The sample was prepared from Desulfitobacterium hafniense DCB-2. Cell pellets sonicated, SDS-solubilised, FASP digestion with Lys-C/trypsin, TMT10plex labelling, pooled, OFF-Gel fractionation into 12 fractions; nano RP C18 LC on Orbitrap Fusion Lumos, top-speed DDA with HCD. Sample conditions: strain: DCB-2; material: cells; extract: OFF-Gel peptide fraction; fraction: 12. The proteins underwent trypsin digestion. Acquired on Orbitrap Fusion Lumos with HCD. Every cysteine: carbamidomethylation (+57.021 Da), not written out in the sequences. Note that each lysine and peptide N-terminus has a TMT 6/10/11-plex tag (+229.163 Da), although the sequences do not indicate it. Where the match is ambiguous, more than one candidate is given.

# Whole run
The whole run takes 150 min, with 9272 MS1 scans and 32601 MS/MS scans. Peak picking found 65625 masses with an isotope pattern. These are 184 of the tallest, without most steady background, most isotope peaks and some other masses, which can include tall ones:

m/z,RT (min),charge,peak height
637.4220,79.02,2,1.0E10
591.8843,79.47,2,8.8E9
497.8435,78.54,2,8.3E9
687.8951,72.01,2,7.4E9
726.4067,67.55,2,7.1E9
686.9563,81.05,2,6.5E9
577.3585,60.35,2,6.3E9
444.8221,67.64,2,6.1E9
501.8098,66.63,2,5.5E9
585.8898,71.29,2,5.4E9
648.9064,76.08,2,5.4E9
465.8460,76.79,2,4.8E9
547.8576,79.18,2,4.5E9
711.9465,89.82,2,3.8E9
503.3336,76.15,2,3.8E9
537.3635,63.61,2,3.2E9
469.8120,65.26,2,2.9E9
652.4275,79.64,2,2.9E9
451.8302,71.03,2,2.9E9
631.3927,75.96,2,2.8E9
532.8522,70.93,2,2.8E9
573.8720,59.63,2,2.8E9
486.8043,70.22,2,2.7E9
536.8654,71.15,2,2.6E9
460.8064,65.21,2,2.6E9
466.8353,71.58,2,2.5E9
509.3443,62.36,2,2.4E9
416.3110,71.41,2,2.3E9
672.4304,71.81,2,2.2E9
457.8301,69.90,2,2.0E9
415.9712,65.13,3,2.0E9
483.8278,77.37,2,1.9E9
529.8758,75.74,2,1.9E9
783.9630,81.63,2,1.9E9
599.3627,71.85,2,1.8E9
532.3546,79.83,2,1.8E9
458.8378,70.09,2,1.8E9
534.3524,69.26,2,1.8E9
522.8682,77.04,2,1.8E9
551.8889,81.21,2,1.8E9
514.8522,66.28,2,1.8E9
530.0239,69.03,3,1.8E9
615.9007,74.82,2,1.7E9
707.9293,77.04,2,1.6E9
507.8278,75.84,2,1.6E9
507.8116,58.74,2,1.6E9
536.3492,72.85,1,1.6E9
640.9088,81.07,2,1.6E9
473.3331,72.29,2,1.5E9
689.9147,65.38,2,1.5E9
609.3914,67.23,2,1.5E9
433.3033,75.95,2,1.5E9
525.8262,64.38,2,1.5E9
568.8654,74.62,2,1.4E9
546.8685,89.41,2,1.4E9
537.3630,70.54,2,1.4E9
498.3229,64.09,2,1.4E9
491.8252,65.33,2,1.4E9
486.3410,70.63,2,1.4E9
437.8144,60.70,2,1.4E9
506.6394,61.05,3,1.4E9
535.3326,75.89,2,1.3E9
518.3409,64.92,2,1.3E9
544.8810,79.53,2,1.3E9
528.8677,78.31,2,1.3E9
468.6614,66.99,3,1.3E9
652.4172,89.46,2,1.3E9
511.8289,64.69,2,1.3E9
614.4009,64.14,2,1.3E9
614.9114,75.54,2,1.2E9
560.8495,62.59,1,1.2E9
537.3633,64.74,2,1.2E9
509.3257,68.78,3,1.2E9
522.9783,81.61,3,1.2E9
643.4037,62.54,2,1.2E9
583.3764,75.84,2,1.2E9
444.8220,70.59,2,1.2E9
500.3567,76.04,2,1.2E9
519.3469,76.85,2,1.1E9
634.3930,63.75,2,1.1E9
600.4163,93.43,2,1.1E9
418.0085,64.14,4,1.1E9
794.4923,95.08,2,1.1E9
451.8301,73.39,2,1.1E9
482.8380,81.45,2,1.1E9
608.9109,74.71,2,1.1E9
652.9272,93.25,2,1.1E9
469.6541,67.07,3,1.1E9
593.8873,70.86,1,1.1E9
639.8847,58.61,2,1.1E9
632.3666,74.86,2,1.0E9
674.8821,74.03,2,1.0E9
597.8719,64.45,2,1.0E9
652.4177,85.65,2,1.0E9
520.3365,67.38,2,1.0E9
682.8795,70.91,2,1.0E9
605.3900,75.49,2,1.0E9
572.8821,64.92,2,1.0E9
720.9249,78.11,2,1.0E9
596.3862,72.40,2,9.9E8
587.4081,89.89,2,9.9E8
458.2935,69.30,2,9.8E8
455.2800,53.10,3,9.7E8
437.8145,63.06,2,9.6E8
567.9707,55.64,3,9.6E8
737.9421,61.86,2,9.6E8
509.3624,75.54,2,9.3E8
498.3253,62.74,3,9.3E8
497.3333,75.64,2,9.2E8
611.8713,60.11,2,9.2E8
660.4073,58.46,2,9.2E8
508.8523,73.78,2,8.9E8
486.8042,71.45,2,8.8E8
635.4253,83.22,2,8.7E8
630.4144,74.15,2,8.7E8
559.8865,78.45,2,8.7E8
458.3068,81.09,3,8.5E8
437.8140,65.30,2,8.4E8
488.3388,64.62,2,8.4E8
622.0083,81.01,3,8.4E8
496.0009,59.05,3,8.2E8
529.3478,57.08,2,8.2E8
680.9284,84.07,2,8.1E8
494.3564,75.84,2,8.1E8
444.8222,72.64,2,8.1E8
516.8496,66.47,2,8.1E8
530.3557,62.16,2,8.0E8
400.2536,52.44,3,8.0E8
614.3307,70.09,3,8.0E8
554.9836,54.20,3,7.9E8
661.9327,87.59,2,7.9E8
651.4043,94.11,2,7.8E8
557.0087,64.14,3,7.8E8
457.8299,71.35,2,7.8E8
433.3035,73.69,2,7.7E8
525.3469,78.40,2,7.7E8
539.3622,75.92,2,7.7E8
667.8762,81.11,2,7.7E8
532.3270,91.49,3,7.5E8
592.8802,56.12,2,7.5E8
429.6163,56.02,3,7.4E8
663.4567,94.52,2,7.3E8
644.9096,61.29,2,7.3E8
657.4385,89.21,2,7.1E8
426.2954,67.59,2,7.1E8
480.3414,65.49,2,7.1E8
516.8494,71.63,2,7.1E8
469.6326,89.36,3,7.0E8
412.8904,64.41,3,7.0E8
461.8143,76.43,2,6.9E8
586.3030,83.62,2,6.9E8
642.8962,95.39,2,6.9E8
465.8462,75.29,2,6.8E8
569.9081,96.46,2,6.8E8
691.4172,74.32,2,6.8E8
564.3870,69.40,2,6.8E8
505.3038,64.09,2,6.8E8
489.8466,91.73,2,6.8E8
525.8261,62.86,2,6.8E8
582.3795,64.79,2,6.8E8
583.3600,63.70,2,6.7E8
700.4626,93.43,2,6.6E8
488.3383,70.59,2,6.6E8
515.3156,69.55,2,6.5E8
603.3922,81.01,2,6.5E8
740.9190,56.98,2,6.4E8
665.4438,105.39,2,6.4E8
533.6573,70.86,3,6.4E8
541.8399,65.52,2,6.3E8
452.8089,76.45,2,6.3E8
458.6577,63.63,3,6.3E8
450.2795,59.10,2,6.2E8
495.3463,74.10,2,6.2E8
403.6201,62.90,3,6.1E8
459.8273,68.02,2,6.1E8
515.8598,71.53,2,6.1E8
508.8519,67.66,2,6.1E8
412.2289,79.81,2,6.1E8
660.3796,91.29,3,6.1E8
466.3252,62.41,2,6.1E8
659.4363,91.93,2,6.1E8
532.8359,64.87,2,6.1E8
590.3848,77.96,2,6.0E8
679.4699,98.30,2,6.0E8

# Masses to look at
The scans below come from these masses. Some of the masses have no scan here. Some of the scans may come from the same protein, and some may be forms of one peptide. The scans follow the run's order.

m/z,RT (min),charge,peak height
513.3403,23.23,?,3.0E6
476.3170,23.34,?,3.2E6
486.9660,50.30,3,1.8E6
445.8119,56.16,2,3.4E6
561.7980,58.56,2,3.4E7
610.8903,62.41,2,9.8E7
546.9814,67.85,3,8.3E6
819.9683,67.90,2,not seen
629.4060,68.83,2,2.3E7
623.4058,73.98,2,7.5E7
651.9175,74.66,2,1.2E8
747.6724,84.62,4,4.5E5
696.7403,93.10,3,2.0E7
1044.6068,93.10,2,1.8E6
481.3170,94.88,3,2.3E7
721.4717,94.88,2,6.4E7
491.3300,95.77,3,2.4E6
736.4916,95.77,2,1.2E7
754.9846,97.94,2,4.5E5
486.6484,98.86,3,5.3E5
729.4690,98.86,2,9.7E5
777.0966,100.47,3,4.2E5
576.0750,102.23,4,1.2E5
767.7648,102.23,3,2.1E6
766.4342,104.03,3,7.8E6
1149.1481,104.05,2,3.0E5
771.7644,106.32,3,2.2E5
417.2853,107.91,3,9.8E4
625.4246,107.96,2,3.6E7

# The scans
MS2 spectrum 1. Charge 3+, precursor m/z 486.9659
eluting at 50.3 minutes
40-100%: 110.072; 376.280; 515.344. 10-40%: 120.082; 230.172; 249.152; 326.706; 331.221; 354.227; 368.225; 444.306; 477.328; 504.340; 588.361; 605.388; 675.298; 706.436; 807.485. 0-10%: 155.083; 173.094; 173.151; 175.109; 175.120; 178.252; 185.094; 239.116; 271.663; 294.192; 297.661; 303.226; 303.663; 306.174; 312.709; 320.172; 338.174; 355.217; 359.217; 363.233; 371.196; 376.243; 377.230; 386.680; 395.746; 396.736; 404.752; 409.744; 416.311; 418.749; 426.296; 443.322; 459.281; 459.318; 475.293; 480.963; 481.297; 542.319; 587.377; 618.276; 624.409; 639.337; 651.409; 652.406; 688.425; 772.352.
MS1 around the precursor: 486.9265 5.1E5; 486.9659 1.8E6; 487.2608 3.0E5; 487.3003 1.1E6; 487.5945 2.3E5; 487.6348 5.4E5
Proposed peptide: TLAHTTQTK
Match confidence: confident
Peak labels: 110.07 = Imm-H; 230.17 = intact tag; 239.12 = int(HT); 294.19 = y3-H2O^2+; 303.23 = a1; 326.71 = b4^2+; 331.22 = b1; 368.23 = b5-H2O^2+; 376.28 = y1; 377.23 = b5^2+; 416.31 = a2; 418.75 = b6-H2O^2+; 426.30 = b2-H2O; 444.31 = b2; 459.32 = y2-H2O; 477.33 = y2; 480.96 = precursor-H2O^3+; 481.30 = precursor-H2O^3+ 13C; 515.34 = b3; 587.38 = y3-H2O; 588.36 = y3-NH3; 605.39 = y3; 624.41 = a4; 652.41 = b4; 688.43 = y4-H2O; 706.44 = y4; 807.49 = y5

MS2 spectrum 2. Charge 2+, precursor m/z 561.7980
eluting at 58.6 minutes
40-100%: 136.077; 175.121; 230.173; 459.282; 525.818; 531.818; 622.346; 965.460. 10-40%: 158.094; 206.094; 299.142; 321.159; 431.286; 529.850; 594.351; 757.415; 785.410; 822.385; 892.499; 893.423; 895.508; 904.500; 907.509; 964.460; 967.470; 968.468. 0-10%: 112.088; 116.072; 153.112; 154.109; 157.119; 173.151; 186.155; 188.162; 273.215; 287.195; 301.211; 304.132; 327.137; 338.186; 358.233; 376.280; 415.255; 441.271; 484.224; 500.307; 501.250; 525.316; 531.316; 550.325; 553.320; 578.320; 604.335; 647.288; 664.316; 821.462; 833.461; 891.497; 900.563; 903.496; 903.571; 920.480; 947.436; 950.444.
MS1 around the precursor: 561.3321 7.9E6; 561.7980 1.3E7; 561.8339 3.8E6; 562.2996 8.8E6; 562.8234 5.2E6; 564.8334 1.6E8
Proposed peptide: AGTYYYR
Match confidence: confident
Peak labels: 112.09 = Imm-R-NH3; 136.08 = Imm-Y; 158.09 = y1-NH3; 175.12 = y1; 230.17 = intact tag; 273.22 = a1; 301.21 = b1; 321.16 = y2-NH3; 338.19 = y2; 358.23 = b2; 431.29 = a3; 441.27 = b3-H2O; 459.28 = b3; 484.22 = y3-NH3; 501.25 = y3; 594.35 = a4; 604.34 = b4-H2O; 622.35 = b4; 647.29 = y4-NH3; 664.32 = y4; 757.42 = a5; 785.41 = b5; 822.39 = y6

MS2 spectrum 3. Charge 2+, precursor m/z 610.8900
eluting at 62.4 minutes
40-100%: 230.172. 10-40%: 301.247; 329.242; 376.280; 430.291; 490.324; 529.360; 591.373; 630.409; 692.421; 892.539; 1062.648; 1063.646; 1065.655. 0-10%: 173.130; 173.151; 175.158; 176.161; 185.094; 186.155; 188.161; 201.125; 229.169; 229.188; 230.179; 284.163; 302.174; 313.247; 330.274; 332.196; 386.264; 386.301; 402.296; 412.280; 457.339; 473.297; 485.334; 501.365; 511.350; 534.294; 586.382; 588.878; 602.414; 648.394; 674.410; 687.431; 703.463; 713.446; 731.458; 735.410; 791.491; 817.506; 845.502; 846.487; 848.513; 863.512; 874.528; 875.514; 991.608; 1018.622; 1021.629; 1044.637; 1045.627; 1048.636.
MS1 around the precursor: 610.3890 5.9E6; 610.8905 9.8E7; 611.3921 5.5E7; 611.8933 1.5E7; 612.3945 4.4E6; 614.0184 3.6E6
Proposed peptide: VTVTTNK
Match confidence: confident
Peak labels: 173.13 = int(TV-CO); 201.13 = int(TV); 230.17 = intact tag; 284.16 = int(TVT-H2O); 301.25 = a1; 302.17 = int(TVT); 329.24 = b1; 376.28 = y1; 402.30 = a2; 412.28 = b2-H2O; 430.29 = b2; 473.30 = y2-NH3; 490.32 = y2; 501.37 = a3; 511.35 = b3-H2O; 529.36 = b3; 591.37 = y3; 602.41 = a4; 630.41 = b4; 674.41 = y4-H2O; 692.42 = y4; 703.46 = a5; 713.45 = b5-H2O; 731.46 = b5; 791.49 = y5; 817.51 = a6; 845.50 = b6; 874.53 = y6-H2O; 875.51 = y6-NH3; 892.54 = y6

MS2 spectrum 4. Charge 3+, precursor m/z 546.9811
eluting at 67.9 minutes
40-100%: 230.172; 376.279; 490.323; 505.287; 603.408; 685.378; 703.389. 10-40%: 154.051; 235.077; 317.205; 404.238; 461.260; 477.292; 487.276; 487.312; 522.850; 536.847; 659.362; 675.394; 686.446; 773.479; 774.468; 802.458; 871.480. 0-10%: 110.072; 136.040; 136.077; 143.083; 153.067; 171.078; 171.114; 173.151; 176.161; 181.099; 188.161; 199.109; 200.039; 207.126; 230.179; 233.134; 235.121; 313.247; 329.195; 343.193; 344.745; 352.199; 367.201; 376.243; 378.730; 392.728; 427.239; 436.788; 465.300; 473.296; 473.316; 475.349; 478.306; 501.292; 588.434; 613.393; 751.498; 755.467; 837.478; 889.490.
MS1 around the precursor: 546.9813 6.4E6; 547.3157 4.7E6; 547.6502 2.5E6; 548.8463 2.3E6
Proposed peptide: SSTPTVSM[+15.9949]LNK
Match confidence: confident
Peak labels: 171.11 = int(TP-CO); 181.10 = int(TP-H2O); 199.11 = int(TP); 230.17 = intact tag; 235.08 = int(SM[+15.9949]); 317.21 = b1; 376.24 = a2; 376.28 = y1; 404.24 = b2; 473.30 = y2-NH3; 477.29 = a3; 487.28 = b3-H2O; 490.32 = y2; 505.29 = b3; 603.41 = y3; 675.39 = a5; 685.38 = b5-H2O; 686.45 = y4-CH4SO; 703.39 = b5; 773.48 = y5-CH4SO; 774.47 = a6; 802.46 = b6; 837.48 = y5; 871.48 = b7-H2O; 889.49 = b7

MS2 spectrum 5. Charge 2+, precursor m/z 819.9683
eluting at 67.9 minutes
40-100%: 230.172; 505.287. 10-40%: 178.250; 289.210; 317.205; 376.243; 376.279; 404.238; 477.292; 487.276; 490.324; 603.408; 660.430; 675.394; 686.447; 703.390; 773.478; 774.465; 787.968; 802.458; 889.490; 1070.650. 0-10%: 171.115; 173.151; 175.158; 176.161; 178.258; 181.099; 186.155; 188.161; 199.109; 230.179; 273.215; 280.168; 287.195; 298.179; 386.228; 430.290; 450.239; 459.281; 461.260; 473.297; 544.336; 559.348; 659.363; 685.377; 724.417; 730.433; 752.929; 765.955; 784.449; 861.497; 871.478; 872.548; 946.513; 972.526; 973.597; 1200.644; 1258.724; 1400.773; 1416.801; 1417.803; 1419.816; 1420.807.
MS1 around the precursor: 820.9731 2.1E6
Same neutral mass as scan 4, in a different charge state and at about the same time. The peaks in common include that scan's b2, b3, b5, b6, b7, y1, y2 and y3.
Proposed peptide: SSTPTVSM[+15.9949]LNK
Match confidence: confident
Peak labels: 171.12 = int(TP-CO); 181.10 = int(TP-H2O); 199.11 = int(TP); 230.17 = intact tag; 280.17 = int(PTV-H2O); 289.21 = a1; 298.18 = int(PTV); 317.21 = b1; 376.24 = a2; 376.28 = y1; 386.23 = b2-H2O; 404.24 = b2; 473.30 = y2-NH3; 477.29 = a3; 487.28 = b3-H2O; 490.32 = y2; 505.29 = b3; 603.41 = y3; 675.39 = a5; 685.38 = b5-H2O; 686.45 = y4-CH4SO; 703.39 = b5; 773.48 = y5-CH4SO; 774.47 = a6; 784.45 = b6-H2O; 787.97 = precursor-CH4SO^2+; 802.46 = b6; 861.50 = a7; 871.48 = b7-H2O; 872.55 = y6-CH4SO; 889.49 = b7; 972.53 = b8-CH4SO; 973.60 = y7-CH4SO; 1070.65 = y8-CH4SO; 1258.72 = y10-CH4SO

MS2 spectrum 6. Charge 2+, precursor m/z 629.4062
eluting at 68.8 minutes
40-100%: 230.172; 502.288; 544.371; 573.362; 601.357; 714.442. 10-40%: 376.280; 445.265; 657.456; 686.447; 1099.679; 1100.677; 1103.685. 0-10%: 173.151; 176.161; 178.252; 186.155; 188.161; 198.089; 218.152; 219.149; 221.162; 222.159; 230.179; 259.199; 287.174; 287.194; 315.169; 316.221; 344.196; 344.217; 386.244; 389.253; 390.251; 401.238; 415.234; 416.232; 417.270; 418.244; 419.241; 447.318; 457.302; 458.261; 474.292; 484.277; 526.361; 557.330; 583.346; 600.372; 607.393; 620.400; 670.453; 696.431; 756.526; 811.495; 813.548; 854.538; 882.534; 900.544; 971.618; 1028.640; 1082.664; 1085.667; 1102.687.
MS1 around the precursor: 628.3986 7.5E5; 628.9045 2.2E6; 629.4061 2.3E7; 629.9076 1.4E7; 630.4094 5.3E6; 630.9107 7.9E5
Proposed peptide: GGTGVIPAK
Match confidence: confident
Peak labels: 230.17 = intact tag; 259.20 = a1; 287.19 = b1; 315.17 = int(GTGV); 316.22 = a2; 344.22 = b2; 376.28 = y1; 417.27 = a3; 445.27 = b3; 447.32 = y2; 474.29 = a4; 484.28 = b4-H2O; 502.29 = b4; 526.36 = y3-H2O; 544.37 = y3; 573.36 = a5; 583.35 = b5-H2O; 601.36 = b5; 620.40 = precursor-H2O^2+; 657.46 = y4; 686.45 = a6; 696.43 = b6-H2O; 714.44 = b6; 756.53 = y5; 811.50 = b7; 813.55 = y6; 854.54 = a8; 882.53 = b8; 971.62 = y8

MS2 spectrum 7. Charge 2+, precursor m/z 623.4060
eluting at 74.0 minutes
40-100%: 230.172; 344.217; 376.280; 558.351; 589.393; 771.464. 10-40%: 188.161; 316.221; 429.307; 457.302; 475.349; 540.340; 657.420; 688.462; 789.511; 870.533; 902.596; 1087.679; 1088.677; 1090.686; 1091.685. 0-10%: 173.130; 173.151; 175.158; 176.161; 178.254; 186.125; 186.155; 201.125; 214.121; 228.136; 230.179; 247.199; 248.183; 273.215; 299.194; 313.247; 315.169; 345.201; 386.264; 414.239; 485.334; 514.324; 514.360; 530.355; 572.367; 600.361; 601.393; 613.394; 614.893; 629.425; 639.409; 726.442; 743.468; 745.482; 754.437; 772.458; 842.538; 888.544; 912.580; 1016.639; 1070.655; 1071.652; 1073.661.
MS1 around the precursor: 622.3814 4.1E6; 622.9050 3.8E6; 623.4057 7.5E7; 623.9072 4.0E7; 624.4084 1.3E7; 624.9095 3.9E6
Proposed peptide: NITVNVK
Match confidence: confident
Peak labels: 173.13 = int(TV-CO); 186.13 = int(VN-CO); 201.13 = int(TV); 214.12 = int(VN); 230.17 = intact tag; 315.17 = int(TVN); 316.22 = a1; 344.22 = b1; 376.28 = y1; 414.24 = int(TVNV); 429.31 = a2; 457.30 = b2; 475.35 = y2; 530.36 = a3; 540.34 = b3-H2O; 558.35 = b3; 572.37 = y3-NH3; 589.39 = y3; 614.89 = precursor-NH3^2+; 629.43 = a4; 639.41 = b4-H2O; 657.42 = b4; 688.46 = y4; 743.47 = a5; 754.44 = b5-NH3; 771.46 = b5; 789.51 = y5; 842.54 = a6; 870.53 = b6; 902.60 = y6

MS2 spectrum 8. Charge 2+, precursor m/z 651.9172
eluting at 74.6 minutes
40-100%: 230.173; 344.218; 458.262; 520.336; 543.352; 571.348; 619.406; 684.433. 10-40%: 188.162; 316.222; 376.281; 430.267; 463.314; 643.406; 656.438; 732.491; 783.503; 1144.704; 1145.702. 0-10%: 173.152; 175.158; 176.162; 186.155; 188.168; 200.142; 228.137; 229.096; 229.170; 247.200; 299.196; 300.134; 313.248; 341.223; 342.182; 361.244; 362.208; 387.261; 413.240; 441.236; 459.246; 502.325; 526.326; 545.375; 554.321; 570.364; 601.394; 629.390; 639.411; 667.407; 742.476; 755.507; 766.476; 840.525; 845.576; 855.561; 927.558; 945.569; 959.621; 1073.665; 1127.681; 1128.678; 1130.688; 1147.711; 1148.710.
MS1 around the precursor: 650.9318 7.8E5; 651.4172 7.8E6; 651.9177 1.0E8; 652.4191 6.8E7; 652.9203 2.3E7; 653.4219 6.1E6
Proposed peptide: NNLLVGSK
Match confidence: confident
Peak labels: 200.14 = int(NL-CO); 228.14 = int(NL); 230.17 = intact tag; 316.22 = a1; 341.22 = int(NLL); 344.22 = b1; 376.28 = y1; 430.27 = a2; 441.24 = b2-NH3; 458.26 = b2; 463.31 = y2; 502.33 = y3-H2O; 520.34 = y3; 543.35 = a3; 554.32 = b3-NH3; 571.35 = b3; 601.39 = y4-H2O; 619.41 = y4; 643.41 = precursor-NH3^2+; 656.44 = a4; 667.41 = b4-NH3; 684.43 = b4; 732.49 = y5; 755.51 = a5; 766.48 = b5-NH3; 783.50 = b5; 840.53 = b6; 845.58 = y6; 927.56 = b7; 959.62 = y7

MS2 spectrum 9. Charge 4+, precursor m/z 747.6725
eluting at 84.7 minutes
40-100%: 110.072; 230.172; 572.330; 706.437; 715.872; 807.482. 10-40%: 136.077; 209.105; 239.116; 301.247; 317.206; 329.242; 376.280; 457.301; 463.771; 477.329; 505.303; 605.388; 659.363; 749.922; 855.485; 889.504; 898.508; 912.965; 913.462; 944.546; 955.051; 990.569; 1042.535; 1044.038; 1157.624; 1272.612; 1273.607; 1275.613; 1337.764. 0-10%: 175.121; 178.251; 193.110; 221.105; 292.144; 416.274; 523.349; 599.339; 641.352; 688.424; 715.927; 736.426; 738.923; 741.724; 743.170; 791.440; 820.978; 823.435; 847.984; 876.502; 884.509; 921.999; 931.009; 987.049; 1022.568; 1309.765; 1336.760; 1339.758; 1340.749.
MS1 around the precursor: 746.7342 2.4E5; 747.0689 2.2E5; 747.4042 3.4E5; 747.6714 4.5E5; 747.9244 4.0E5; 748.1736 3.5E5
Compared with scan 1, this peptide measures about 1528.79 Da heavier. Recurring here: that scan's y1, y2, y3, y4 and y5.
Proposed peptide: VQDSPVYRPLNM[+15.9949]LTLAHTTQTK
Match confidence: confident
Peak labels: 110.07 = Imm-H; 136.08 = Imm-Y; 209.11 = int(AH); 221.11 = int(HT-H2O); 230.17 = intact tag; 239.12 = int(HT); 301.25 = a1; 329.24 = b1; 376.28 = y1; 457.30 = b2; 463.77 = y6-H2O^2+; 477.33 = y2; 572.33 = b3; 605.39 = y3; 641.35 = b4-H2O; 659.36 = b4; 688.42 = y4-H2O; 706.44 = y4; 743.17 = precursor-H2O^4+; 749.92 = b11^2+; 807.48 = y5; 823.44 = b12^2+; 855.49 = b6; 898.51 = y14-H2O^2+; 922.00 = b14-NH3^2+; 944.55 = y6; 987.05 = b15^2+; 1022.57 = b16^2+; 1157.62 = b8-NH3

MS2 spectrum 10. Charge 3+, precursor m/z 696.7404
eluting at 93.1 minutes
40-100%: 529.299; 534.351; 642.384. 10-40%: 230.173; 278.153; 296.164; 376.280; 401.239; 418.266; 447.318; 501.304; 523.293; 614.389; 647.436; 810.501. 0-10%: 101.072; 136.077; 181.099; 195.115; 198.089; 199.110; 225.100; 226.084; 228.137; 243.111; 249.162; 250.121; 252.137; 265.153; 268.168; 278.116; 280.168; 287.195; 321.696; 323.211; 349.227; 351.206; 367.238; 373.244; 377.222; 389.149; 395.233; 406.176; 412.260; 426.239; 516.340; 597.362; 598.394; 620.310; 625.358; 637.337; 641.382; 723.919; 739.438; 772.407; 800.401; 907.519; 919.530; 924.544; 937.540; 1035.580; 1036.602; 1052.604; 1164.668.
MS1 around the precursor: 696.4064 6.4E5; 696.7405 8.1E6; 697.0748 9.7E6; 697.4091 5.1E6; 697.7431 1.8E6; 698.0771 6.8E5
Proposed peptide: GNQIPPTVQNYLSAK
Match confidence: confident
Peak labels: 101.07 = Imm-Q; 136.08 = Imm-Y; 181.10 = int(PT-H2O); 195.12 = int(PP); 199.11 = int(PT); 228.14 = int(VQ); 230.17 = intact tag; 243.11 = int(NQ); 250.12 = int(NY-CO); 278.12 = int(NY); 278.15 = int(PPT-H2O); 287.20 = b1; 296.16 = int(PPT); 373.24 = a2; 376.28 = y1; 395.23 = int(PPTV); 401.24 = b2; 406.18 = int(QNY); 426.24 = int(PTVQ); 447.32 = y2; 501.30 = a3; 516.34 = y3-H2O; 523.29 = int(PPTVQ); 529.30 = b3; 534.35 = y3; 614.39 = a4; 625.36 = b4-NH3; 637.34 = int(PPTVQN); 642.38 = b4; 647.44 = y4; 723.92 = y11^2+; 739.44 = b5; 810.50 = y5; 907.52 = y6-NH3; 919.53 = b7-H2O; 924.54 = y6; 937.54 = b7; 1035.58 = y7-NH3; 1036.60 = b8; 1052.60 = y7; 1164.67 = b9

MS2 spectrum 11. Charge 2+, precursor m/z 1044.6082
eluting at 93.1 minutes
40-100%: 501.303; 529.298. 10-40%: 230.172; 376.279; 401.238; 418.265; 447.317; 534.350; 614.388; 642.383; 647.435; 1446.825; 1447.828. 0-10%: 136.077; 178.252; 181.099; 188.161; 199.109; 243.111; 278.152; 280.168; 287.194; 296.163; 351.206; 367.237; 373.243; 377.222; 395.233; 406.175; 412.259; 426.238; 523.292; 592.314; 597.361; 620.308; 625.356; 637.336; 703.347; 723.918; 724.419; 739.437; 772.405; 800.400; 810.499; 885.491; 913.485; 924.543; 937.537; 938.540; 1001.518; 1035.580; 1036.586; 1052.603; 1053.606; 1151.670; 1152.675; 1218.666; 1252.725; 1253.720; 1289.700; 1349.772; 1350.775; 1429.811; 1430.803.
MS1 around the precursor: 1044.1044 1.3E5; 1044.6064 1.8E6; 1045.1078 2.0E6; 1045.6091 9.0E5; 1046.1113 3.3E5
Same neutral mass as scan 10, in a different charge state and at about the same time. The peaks in common include that scan's y1, y2, y3, y4, y5, y6, y7 and y11^2+.
Proposed peptide: GNQIPPTVQNYLSAK
Match confidence: confident
Peak labels: 136.08 = Imm-Y; 181.10 = int(PT-H2O); 199.11 = int(PT); 230.17 = intact tag; 243.11 = int(NQ); 278.15 = int(PPT-H2O); 287.19 = b1; 296.16 = int(PPT); 373.24 = a2; 376.28 = y1; 395.23 = int(PPTV); 401.24 = b2; 406.18 = int(QNY); 426.24 = int(PTVQ); 447.32 = y2; 501.30 = a3; 523.29 = int(PPTVQ); 529.30 = b3; 534.35 = y3; 614.39 = a4; 625.36 = b4-NH3; 637.34 = int(PPTVQN); 642.38 = b4; 647.44 = y4; 703.35 = int(PTVQNY); 723.92 = y11^2+; 724.42 = y11^2+ 13C; 739.44 = b5; 810.50 = y5; 924.54 = y6; 937.54 = b7; 938.54 = b7 13C; 1052.60 = y7; 1053.61 = y7 13C; 1151.67 = y8; 1152.68 = y8 13C; 1252.73 = y9; 1349.77 = y10; 1429.81 = y11-NH3; 1430.80 = y11-NH3 13C; 1446.83 = y11

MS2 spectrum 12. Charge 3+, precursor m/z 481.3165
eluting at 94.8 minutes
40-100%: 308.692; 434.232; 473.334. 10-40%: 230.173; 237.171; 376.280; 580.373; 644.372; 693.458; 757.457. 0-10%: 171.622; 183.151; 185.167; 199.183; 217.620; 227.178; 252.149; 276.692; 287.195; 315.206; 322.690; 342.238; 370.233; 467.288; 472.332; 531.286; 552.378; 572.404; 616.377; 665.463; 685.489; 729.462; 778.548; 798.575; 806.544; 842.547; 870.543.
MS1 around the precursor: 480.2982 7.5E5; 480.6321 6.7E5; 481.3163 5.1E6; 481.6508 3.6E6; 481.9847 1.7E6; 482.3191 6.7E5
Proposed peptide: GM[+15.9949]PILLVPK
Match confidence: confident
Peak labels: 199.18 = int(IL-CO); 227.18 = int(IL); 230.17 = intact tag; 237.17 = y2^2+; 287.20 = b1; 370.23 = b2-CH4SO; 376.28 = y1; 434.23 = b2; 467.29 = b3-CH4SO; 473.33 = y2; 531.29 = b3; 572.40 = y3; 580.37 = b4-CH4SO; 616.38 = a4; 644.37 = b4; 685.49 = y4; 693.46 = b5-CH4SO; 729.46 = a5; 757.46 = b5; 798.58 = y5; 806.54 = b6-CH4SO; 842.55 = a6; 870.54 = b6

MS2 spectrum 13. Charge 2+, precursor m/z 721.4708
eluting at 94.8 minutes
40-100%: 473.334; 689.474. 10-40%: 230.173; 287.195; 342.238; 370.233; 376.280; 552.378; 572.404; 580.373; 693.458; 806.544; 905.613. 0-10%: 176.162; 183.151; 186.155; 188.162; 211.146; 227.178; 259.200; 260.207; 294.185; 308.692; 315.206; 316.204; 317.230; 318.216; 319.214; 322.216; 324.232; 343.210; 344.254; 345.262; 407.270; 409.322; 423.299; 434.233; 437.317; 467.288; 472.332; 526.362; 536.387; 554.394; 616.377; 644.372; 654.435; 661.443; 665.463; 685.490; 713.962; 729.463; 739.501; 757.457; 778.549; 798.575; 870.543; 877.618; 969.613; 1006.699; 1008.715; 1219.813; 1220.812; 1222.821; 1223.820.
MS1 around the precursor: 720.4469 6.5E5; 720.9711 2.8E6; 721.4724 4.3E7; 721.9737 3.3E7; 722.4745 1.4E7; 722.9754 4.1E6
The same neutral mass as scan 12, at another charge and at about the same time. Recurring here: that scan's b4, b5, b6, y1, y2, y3, y4 and y5.
Proposed peptide: GM[+15.9949]PILLVPK
Match confidence: confident
Peak labels: 230.17 = intact tag; 259.20 = a1; 287.20 = b1; 324.23 = int(PIL); 370.23 = b2-CH4SO; 376.28 = y1; 423.30 = int(LLVP); 434.23 = b2; 437.32 = int(PILL); 467.29 = b3-CH4SO; 473.33 = y2; 536.39 = int(PILLV); 554.39 = y3-H2O; 572.40 = y3; 580.37 = b4-CH4SO; 616.38 = a4; 644.37 = b4; 685.49 = y4; 689.47 = precursor-CH4SO^2+; 693.46 = b5-CH4SO; 729.46 = a5; 757.46 = b5; 798.58 = y5; 806.54 = b6-CH4SO; 870.54 = b6; 905.61 = b7-CH4SO; 969.61 = b7; 1008.72 = y7

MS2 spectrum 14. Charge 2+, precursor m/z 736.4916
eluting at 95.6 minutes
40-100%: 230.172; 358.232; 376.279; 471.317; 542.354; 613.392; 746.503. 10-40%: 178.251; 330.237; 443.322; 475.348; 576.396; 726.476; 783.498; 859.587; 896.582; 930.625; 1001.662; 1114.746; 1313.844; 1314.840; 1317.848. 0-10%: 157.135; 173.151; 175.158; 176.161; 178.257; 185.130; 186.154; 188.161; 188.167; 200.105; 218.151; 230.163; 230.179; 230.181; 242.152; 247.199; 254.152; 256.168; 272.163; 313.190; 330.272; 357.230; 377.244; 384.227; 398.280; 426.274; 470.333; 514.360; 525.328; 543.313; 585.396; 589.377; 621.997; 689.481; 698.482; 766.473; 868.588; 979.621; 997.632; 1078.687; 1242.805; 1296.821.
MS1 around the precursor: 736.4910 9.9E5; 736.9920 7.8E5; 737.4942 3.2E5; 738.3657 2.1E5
Proposed peptide: QIAALGITVK
Match confidence: confident
Peak labels: 157.14 = int(IA-CO); 185.13 = int(IA); 230.17 = intact tag; 242.15 = int(ALG); 254.15 = int(GIT-H2O); 256.17 = int(IAA); 272.16 = int(GIT); 313.19 = int(AALG); 330.24 = a1; 358.23 = b1; 376.28 = y1; 443.32 = a2; 471.32 = b2; 475.35 = y2; 514.36 = a3; 525.33 = b3-NH3; 542.35 = b3; 576.40 = y3; 585.40 = a4; 613.39 = b4; 689.48 = y4; 698.48 = a5; 726.48 = b5; 746.50 = y5; 766.47 = b6-NH3; 783.50 = b6; 859.59 = y6; 868.59 = a7; 896.58 = b7; 930.63 = y7; 979.62 = b8-H2O; 997.63 = b8; 1001.66 = y8; 1078.69 = b9-H2O; 1114.75 = y9

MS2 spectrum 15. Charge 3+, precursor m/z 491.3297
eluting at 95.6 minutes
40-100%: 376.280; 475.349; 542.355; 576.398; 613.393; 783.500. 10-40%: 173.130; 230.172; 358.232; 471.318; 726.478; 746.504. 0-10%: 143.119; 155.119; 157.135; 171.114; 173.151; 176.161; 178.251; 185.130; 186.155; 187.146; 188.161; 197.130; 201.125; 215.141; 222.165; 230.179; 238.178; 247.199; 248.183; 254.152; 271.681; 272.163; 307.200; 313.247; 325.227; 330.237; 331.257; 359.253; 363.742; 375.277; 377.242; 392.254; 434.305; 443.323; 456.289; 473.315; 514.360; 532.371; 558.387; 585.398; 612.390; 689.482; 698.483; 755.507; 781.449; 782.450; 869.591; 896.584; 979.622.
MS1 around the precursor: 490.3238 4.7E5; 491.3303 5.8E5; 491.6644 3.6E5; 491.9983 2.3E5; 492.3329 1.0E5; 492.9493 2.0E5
The same neutral mass as scan 14, at another charge and at about the same time. Recurring here: that scan's b5, b6, b7, y1, y2, y3, y4 and y5.
Proposed peptide: QIAALGITVK
Match confidence: confident
Peak labels: 143.12 = int(LG-CO); 157.14 = int(IA-CO); 171.11 = int(LG); 173.13 = int(TV-CO); 185.13 = int(IA); 187.15 = int(IT-CO); 197.13 = int(IT-H2O); 201.13 = int(TV); 215.14 = int(IT); 230.17 = intact tag; 238.18 = y2^2+; 254.15 = int(GIT-H2O); 272.16 = int(GIT); 330.24 = a1; 358.23 = b1; 359.25 = y1-NH3; 376.28 = y1; 443.32 = a2; 471.32 = b2; 475.35 = y2; 514.36 = a3; 542.36 = b3; 558.39 = y3-H2O; 576.40 = y3; 585.40 = a4; 613.39 = b4; 689.48 = y4; 698.48 = a5; 726.48 = b5; 746.50 = y5; 755.51 = a6; 783.50 = b6; 896.58 = b7; 979.62 = b8-H2O

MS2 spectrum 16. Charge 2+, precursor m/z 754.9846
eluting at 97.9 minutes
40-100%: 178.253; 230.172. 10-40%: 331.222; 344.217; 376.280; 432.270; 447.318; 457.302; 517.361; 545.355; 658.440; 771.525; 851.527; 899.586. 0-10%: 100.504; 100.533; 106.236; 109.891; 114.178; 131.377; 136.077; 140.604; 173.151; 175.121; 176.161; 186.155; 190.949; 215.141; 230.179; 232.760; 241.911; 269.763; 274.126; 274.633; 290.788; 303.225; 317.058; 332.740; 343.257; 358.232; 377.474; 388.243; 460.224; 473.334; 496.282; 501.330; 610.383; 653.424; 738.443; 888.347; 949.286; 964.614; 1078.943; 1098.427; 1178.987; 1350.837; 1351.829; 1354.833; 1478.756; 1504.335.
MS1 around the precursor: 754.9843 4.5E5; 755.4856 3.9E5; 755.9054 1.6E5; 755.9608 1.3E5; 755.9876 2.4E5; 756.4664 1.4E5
Proposed peptide: TTLLLQYAK
Match confidence: confident
Peak labels: 136.08 = Imm-Y; 230.17 = intact tag; 303.23 = a1; 331.22 = b1; 376.28 = y1; 432.27 = b2; 447.32 = y2; 517.36 = a3; 545.36 = b3; 610.38 = y3; 658.44 = b4; 738.44 = y4; 771.53 = b5; 851.53 = y5; 899.59 = b6; 964.61 = y6

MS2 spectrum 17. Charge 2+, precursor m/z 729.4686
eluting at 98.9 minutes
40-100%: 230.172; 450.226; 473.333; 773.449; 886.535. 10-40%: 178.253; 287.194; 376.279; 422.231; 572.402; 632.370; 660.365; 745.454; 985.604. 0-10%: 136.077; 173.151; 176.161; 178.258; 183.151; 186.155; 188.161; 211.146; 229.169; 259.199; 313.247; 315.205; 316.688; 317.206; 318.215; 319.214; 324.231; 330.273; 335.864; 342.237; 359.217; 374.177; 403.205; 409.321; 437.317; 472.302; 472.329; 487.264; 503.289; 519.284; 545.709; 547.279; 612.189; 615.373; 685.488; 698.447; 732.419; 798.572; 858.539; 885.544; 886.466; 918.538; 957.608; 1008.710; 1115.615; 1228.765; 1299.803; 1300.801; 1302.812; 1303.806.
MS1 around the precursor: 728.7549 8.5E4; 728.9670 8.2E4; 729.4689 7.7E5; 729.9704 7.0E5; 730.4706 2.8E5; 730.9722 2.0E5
Compared with scan 12, the neutral mass is about 15.99 Da heavier. Recurring here: that scan's b1, y1, y2, y3, y4 and y5. Moved by the same mass: scan 12's b2 to 450.23, b3 to 547.28, b4 to 660.37, b5 to 773.45, b6 to 886.54.
Proposed peptide: GM[+31.9898]PILLVPK
Match confidence: fairly confident
Peak labels: 183.15 = int(PI-CO); 211.15 = int(PI); 230.17 = intact tag; 259.20 = a1; 287.19 = b1; 324.23 = int(PIL); 374.18 = int(M[+31.9898]PI); 376.28 = y1; 422.23 = a2; 437.32 = int(PILL); 450.23 = b2; 473.33 = y2; 487.26 = int(M[+31.9898]PIL); 519.28 = a3; 547.28 = b3; 572.40 = y3; 632.37 = a4; 660.37 = b4; 685.49 = y4; 745.45 = a5; 773.45 = b5; 798.57 = y5; 858.54 = a6; 886.54 = b6; 957.61 = a7; 985.60 = b7; 1008.71 = y7

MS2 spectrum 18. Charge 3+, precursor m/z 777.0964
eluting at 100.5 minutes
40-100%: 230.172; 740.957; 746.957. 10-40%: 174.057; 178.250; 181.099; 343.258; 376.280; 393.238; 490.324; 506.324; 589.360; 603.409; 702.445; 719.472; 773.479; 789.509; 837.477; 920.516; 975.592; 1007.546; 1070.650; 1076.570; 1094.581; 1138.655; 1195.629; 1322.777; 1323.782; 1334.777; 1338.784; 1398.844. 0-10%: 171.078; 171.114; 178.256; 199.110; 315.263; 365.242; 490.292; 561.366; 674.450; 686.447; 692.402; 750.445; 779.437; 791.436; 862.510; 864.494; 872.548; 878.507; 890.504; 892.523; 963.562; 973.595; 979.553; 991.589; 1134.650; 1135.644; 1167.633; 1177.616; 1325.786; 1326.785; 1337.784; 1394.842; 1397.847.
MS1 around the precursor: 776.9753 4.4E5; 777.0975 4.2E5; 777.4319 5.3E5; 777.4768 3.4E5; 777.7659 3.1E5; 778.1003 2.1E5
Compared with scan 5, this peptide measures about 690.35 Da heavier. Shared peaks include that scan's y1, y2 and y3. Shifted by that mass: scan 5's b1 to 1007.55 (b6 here), b2 to 1094.58 (b7 here), b3 to 1195.63 (b8 here).
Proposed peptide: YPVIW[+31.9898]SSTPTVSM[+15.9949]LNK
Match confidence: fairly confident
Peak labels: 230.17 = intact tag; 365.24 = a1; 376.28 = y1; 393.24 = b1; 490.29 = b2; 490.32 = y2; 561.37 = a3; 589.36 = b3; 603.41 = y3; 674.45 = a4; 686.45 = y4-CH4SO; 702.45 = b4; 750.45 = y4; 773.48 = y5-CH4SO; 837.48 = y5; 872.55 = y6-CH4SO; 892.52 = a5; 920.52 = b5; 973.60 = y7-CH4SO; 979.55 = a6; 1007.55 = b6; 1070.65 = y8-CH4SO; 1076.57 = b7-H2O; 1094.58 = b7; 1134.65 = y8; 1135.64 = y8 13C; 1167.63 = a8; 1177.62 = b8-H2O; 1195.63 = b8

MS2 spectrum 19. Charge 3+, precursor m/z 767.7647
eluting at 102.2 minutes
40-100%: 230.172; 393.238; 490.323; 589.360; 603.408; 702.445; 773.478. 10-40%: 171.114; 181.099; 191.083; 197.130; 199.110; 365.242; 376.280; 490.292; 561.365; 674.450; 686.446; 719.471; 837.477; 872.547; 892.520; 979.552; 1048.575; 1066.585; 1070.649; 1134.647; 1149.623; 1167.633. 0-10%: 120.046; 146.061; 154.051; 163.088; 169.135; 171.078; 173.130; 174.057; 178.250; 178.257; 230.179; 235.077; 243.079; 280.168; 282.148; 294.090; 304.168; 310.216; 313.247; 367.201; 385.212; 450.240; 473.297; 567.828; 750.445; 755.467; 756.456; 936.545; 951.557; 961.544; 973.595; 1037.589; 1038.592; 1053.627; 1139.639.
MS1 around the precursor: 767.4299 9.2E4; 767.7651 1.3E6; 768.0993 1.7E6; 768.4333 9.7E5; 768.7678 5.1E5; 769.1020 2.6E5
Against scan 18, the neutral mass is about 28.00 Da lighter. Shared peaks include scan 18's b3, b4, y1, y2, y3, y4, y5 and y8. Shifted by that mass: that scan's b5 to 892.52, b6 to 979.55, b7 to 1066.59, b8 to 1167.63.
Proposed peptide: YPVIW[+3.9949]SSTPTVSM[+15.9949]LNK
Match confidence: fairly confident
Peak labels: 169.14 = int(PV-CO); 171.11 = int(TP-CO); 181.10 = int(TP-H2O); 197.13 = int(PV); 199.11 = int(TP); 230.17 = intact tag; 235.08 = int(SM[+15.9949]); 304.17 = int(IW[+3.9949]); 310.22 = int(PVI); 365.24 = a1; 376.28 = y1; 385.21 = int(PTVS); 393.24 = b1; 473.30 = y2-NH3; 490.29 = b2; 490.32 = y2; 561.37 = a3; 567.83 = y8^2+; 589.36 = b3; 603.41 = y3; 674.45 = a4; 686.45 = y4-CH4SO; 702.45 = b4; 750.45 = y4; 773.48 = y5-CH4SO; 837.48 = y5; 872.55 = y6-CH4SO; 892.52 = b5; 936.55 = y6; 951.56 = a6; 961.54 = b6-H2O; 973.60 = y7-CH4SO; 979.55 = b6; 1037.59 = y7; 1038.59 = a7; 1048.58 = b7-H2O; 1066.59 = b7; 1070.65 = y8-CH4SO; 1134.65 = y8; 1139.64 = a8; 1149.62 = b8-H2O; 1167.63 = b8

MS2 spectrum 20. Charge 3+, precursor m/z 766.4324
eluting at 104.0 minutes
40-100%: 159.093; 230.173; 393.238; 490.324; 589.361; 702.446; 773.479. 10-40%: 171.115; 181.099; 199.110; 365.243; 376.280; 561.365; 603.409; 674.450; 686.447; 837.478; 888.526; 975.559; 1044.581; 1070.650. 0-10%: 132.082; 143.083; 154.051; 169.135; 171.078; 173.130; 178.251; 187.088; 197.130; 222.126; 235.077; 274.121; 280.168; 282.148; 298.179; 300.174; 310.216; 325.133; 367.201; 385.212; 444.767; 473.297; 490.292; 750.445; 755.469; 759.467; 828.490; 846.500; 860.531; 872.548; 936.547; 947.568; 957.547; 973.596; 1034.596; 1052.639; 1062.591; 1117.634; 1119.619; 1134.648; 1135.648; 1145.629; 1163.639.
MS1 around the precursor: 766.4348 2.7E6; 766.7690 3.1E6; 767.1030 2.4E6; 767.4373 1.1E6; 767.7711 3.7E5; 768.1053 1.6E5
Relative to scan 19, this peptide measures about 4.00 Da lighter. Recurring here: scan 19's b4, y1, y2, y3, y4, y5, y6 and y8. Shifted by that mass: scan 19's b5 to 888.53, b6 to 975.56, b7 to 1062.59, b8 to 1163.64.
Proposed peptide: YPVIWSSTPTVSM[+15.9949]LNK
Match confidence: confident
Peak labels: 159.09 = Imm-W; 169.14 = int(PV-CO); 171.12 = int(TP-CO); 181.10 = int(TP-H2O); 197.13 = int(PV); 199.11 = int(TP); 230.17 = intact tag; 235.08 = int(SM[+15.9949]); 274.12 = int(WS); 280.17 = int(PTV-H2O); 298.18 = int(PTV); 300.17 = int(IW); 310.22 = int(PVI); 365.24 = a1; 376.28 = y1; 385.21 = int(PTVS); 393.24 = b1; 473.30 = y2-NH3; 490.29 = b2; 490.32 = y2; 561.37 = a3; 589.36 = b3; 603.41 = y3; 674.45 = a4; 686.45 = y4-CH4SO; 702.45 = b4; 750.45 = y4; 773.48 = y5-CH4SO; 837.48 = y5; 860.53 = a5; 872.55 = y6-CH4SO; 888.53 = b5; 936.55 = y6; 947.57 = a6; 957.55 = b6-H2O; 973.60 = y7-CH4SO; 975.56 = b6; 1034.60 = a7; 1044.58 = b7-H2O; 1062.59 = b7; 1070.65 = y8-CH4SO; 1134.65 = y8; 1135.65 = a8; 1145.63 = b8-H2O; 1163.64 = b8

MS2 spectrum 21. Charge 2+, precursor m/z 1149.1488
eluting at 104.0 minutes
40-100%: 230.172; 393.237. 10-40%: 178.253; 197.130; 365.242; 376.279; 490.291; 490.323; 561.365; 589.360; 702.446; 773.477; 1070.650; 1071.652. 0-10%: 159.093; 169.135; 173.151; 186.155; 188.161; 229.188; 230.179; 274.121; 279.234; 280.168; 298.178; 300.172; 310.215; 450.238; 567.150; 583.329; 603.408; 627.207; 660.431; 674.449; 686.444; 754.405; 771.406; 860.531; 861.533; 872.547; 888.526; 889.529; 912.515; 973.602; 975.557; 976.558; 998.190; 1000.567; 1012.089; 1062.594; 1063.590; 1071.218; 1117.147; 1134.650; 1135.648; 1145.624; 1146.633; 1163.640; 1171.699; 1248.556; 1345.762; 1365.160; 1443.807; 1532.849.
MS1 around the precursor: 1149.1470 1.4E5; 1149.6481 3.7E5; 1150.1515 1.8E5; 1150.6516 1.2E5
The same neutral mass as scan 20, in a different charge state and at about the same time. Shared peaks include that scan's b5, b6, b7, b8, y1, y2, y3 and y8.
Proposed peptide: YPVIWSSTPTVSM[+15.9949]LNK
Match confidence: confident
Peak labels: 159.09 = Imm-W; 230.17 = intact tag; 280.17 = int(PTV-H2O); 298.18 = int(PTV); 310.22 = int(PVI); 365.24 = a1; 376.28 = y1; 393.24 = b1; 490.29 = b2; 490.32 = y2; 561.37 = a3; 583.33 = int(PVIWS); 589.36 = b3; 603.41 = y3; 674.45 = a4; 686.44 = y4-CH4SO; 702.45 = b4; 773.48 = y5-CH4SO; 860.53 = a5; 872.55 = y6-CH4SO; 888.53 = b5; 973.60 = y7-CH4SO; 975.56 = b6; 1062.59 = b7; 1063.59 = b7 13C; 1070.65 = y8-CH4SO; 1071.65 = y8-CH4SO 13C; 1117.15 = precursor-CH4SO^2+; 1134.65 = y8; 1135.65 = a8; 1145.62 = b8-H2O; 1146.63 = b8-H2O 13C; 1163.64 = b8; 1171.70 = y9-CH4SO; 1345.76 = y11-CH4SO

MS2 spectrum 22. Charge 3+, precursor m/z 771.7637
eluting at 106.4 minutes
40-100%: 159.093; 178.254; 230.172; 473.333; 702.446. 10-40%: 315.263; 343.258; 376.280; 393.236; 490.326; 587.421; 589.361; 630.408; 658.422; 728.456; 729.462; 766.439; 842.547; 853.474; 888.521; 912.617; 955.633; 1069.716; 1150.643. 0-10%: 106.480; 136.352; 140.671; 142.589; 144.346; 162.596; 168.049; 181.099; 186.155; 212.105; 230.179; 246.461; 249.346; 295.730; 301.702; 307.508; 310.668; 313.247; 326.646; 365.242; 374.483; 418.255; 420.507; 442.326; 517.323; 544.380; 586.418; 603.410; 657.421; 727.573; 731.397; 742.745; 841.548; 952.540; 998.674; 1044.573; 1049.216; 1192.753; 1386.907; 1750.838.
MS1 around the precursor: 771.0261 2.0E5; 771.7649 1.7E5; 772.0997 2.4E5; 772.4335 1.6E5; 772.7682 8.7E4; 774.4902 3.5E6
Relative to scan 18, the neutral mass is about 16.00 Da lighter. Shared peaks include that scan's b1, b3, b4, y1, y2 and y3.
Proposed peptide: YPVIWSSTPTVSM[+31.9898]LNK
Match confidence: fairly confident
Peak labels: 159.09 = Imm-W; 230.17 = intact tag; 365.24 = a1; 376.28 = y1; 393.24 = b1; 490.33 = y2; 589.36 = b3; 603.41 = y3; 702.45 = b4; 766.44 = y4; 853.47 = y5; 888.52 = b5; 952.54 = y6; 1044.57 = b7-H2O; 1150.64 = y8

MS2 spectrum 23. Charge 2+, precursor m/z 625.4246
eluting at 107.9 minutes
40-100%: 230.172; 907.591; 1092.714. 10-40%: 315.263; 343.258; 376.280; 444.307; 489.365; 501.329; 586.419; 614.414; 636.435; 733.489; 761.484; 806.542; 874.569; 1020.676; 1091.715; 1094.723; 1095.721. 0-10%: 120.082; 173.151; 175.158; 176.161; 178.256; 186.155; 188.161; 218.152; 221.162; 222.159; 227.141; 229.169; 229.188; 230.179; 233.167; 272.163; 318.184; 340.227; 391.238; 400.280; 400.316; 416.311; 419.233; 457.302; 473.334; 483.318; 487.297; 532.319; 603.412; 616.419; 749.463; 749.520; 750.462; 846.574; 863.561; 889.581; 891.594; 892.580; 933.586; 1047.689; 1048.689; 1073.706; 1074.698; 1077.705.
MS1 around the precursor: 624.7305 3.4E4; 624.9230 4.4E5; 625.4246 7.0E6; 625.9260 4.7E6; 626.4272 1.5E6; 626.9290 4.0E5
Proposed peptide: LTGLFLK
Match confidence: confident
Peak labels: 120.08 = Imm-F; 230.17 = intact tag; 272.16 = int(TGL); 315.26 = a1; 318.18 = int(GLF); 343.26 = b1; 376.28 = y1; 416.31 = a2; 419.23 = int(TGLF); 444.31 = b2; 473.33 = a3; 483.32 = b3-H2O; 489.37 = y2; 501.33 = b3; 586.42 = a4; 614.41 = b4; 616.42 = precursor-H2O^2+; 636.44 = y3; 733.49 = a5; 749.52 = y4; 761.48 = b5; 806.54 = y5; 846.57 = a6; 874.57 = b6; 889.58 = y6-H2O; 907.59 = y6

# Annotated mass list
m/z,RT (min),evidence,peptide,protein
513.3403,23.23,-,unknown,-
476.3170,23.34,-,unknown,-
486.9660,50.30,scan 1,TLAHTTQTK,"Transcriptional regulator, LysR family (B8G0R2)"
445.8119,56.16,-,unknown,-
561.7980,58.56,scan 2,AGTYYYR,Ig domain protein (B8FWI4)
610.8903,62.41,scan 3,VTVTTNK,Ig domain protein (B8FWI4)
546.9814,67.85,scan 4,SSTPTVSM[+15.9949]LNK,Ig domain protein (B8FWI4)
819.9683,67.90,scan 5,SSTPTVSM[+15.9949]LNK,Ig domain protein (B8FWI4)
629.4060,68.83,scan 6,GGTGVIPAK,Ig domain protein (B8FWI4)
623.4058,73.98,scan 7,NITVNVK,Ig domain protein (B8FWI4)
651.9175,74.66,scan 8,NNLLVGSK,Ig domain protein (B8FWI4)
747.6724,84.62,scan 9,VQDSPVYRPLNM[+15.9949]LTLAHTTQTK,"Transcriptional regulator, LysR family (B8G0R2)"
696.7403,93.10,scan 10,GNQIPPTVQNYLSAK,Ig domain protein (B8FWI4)
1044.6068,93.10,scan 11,GNQIPPTVQNYLSAK,Ig domain protein (B8FWI4)
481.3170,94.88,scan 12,GM[+15.9949]PILLVPK,Ig domain protein (B8FWI4)
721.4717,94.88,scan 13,GM[+15.9949]PILLVPK,Ig domain protein (B8FWI4)
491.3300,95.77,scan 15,QIAALGITVK,Ig domain protein (B8FWI4)
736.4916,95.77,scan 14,QIAALGITVK,Ig domain protein (B8FWI4)
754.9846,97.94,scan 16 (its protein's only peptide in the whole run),TTLLLQYAK,Transcriptional regulator domain protein (B8FZ91) (rests on one peptide)
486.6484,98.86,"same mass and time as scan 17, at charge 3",GM[+31.9898]PILLVPK,Ig domain protein (B8FWI4)
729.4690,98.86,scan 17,GM[+31.9898]PILLVPK,Ig domain protein (B8FWI4)
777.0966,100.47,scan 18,YPVIW[+31.9898]SSTPTVSM[+15.9949]LNK,Ig domain protein (B8FWI4)
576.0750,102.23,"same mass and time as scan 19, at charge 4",YPVIW[+3.9949]SSTPTVSM[+15.9949]LNK,Ig domain protein (B8FWI4)
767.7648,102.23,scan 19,YPVIW[+3.9949]SSTPTVSM[+15.9949]LNK,Ig domain protein (B8FWI4)
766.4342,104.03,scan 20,YPVIWSSTPTVSM[+15.9949]LNK,Ig domain protein (B8FWI4)
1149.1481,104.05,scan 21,YPVIWSSTPTVSM[+15.9949]LNK,Ig domain protein (B8FWI4)
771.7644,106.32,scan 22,YPVIWSSTPTVSM[+31.9898]LNK,Ig domain protein (B8FWI4)
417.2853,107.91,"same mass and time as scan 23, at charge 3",LTGLFLK,Ig domain protein (B8FWI4)
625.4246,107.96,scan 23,LTGLFLK,Ig domain protein (B8FWI4)

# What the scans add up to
- Scans 1 and 9: 2 peptides of Transcriptional regulator, LysR family (Dhaf_0263, B8G0R2). These scans cover residues 263-284 of its 322 residues.
- Scans 2, 3, 4, 5, 6, 7, 8, 10, 11, 12, 13, 14, 15, 17, 18, 19, 20, 21, 22 and 23: 11 peptides of Ig domain protein (Dhaf_4481, B8FWI4). These scans cover residues 123-132, 178-186, 283-297, 306-314, 331-337, 348-354, 374-380, 434-449, 539-546 and 600-606 of its 637 residues.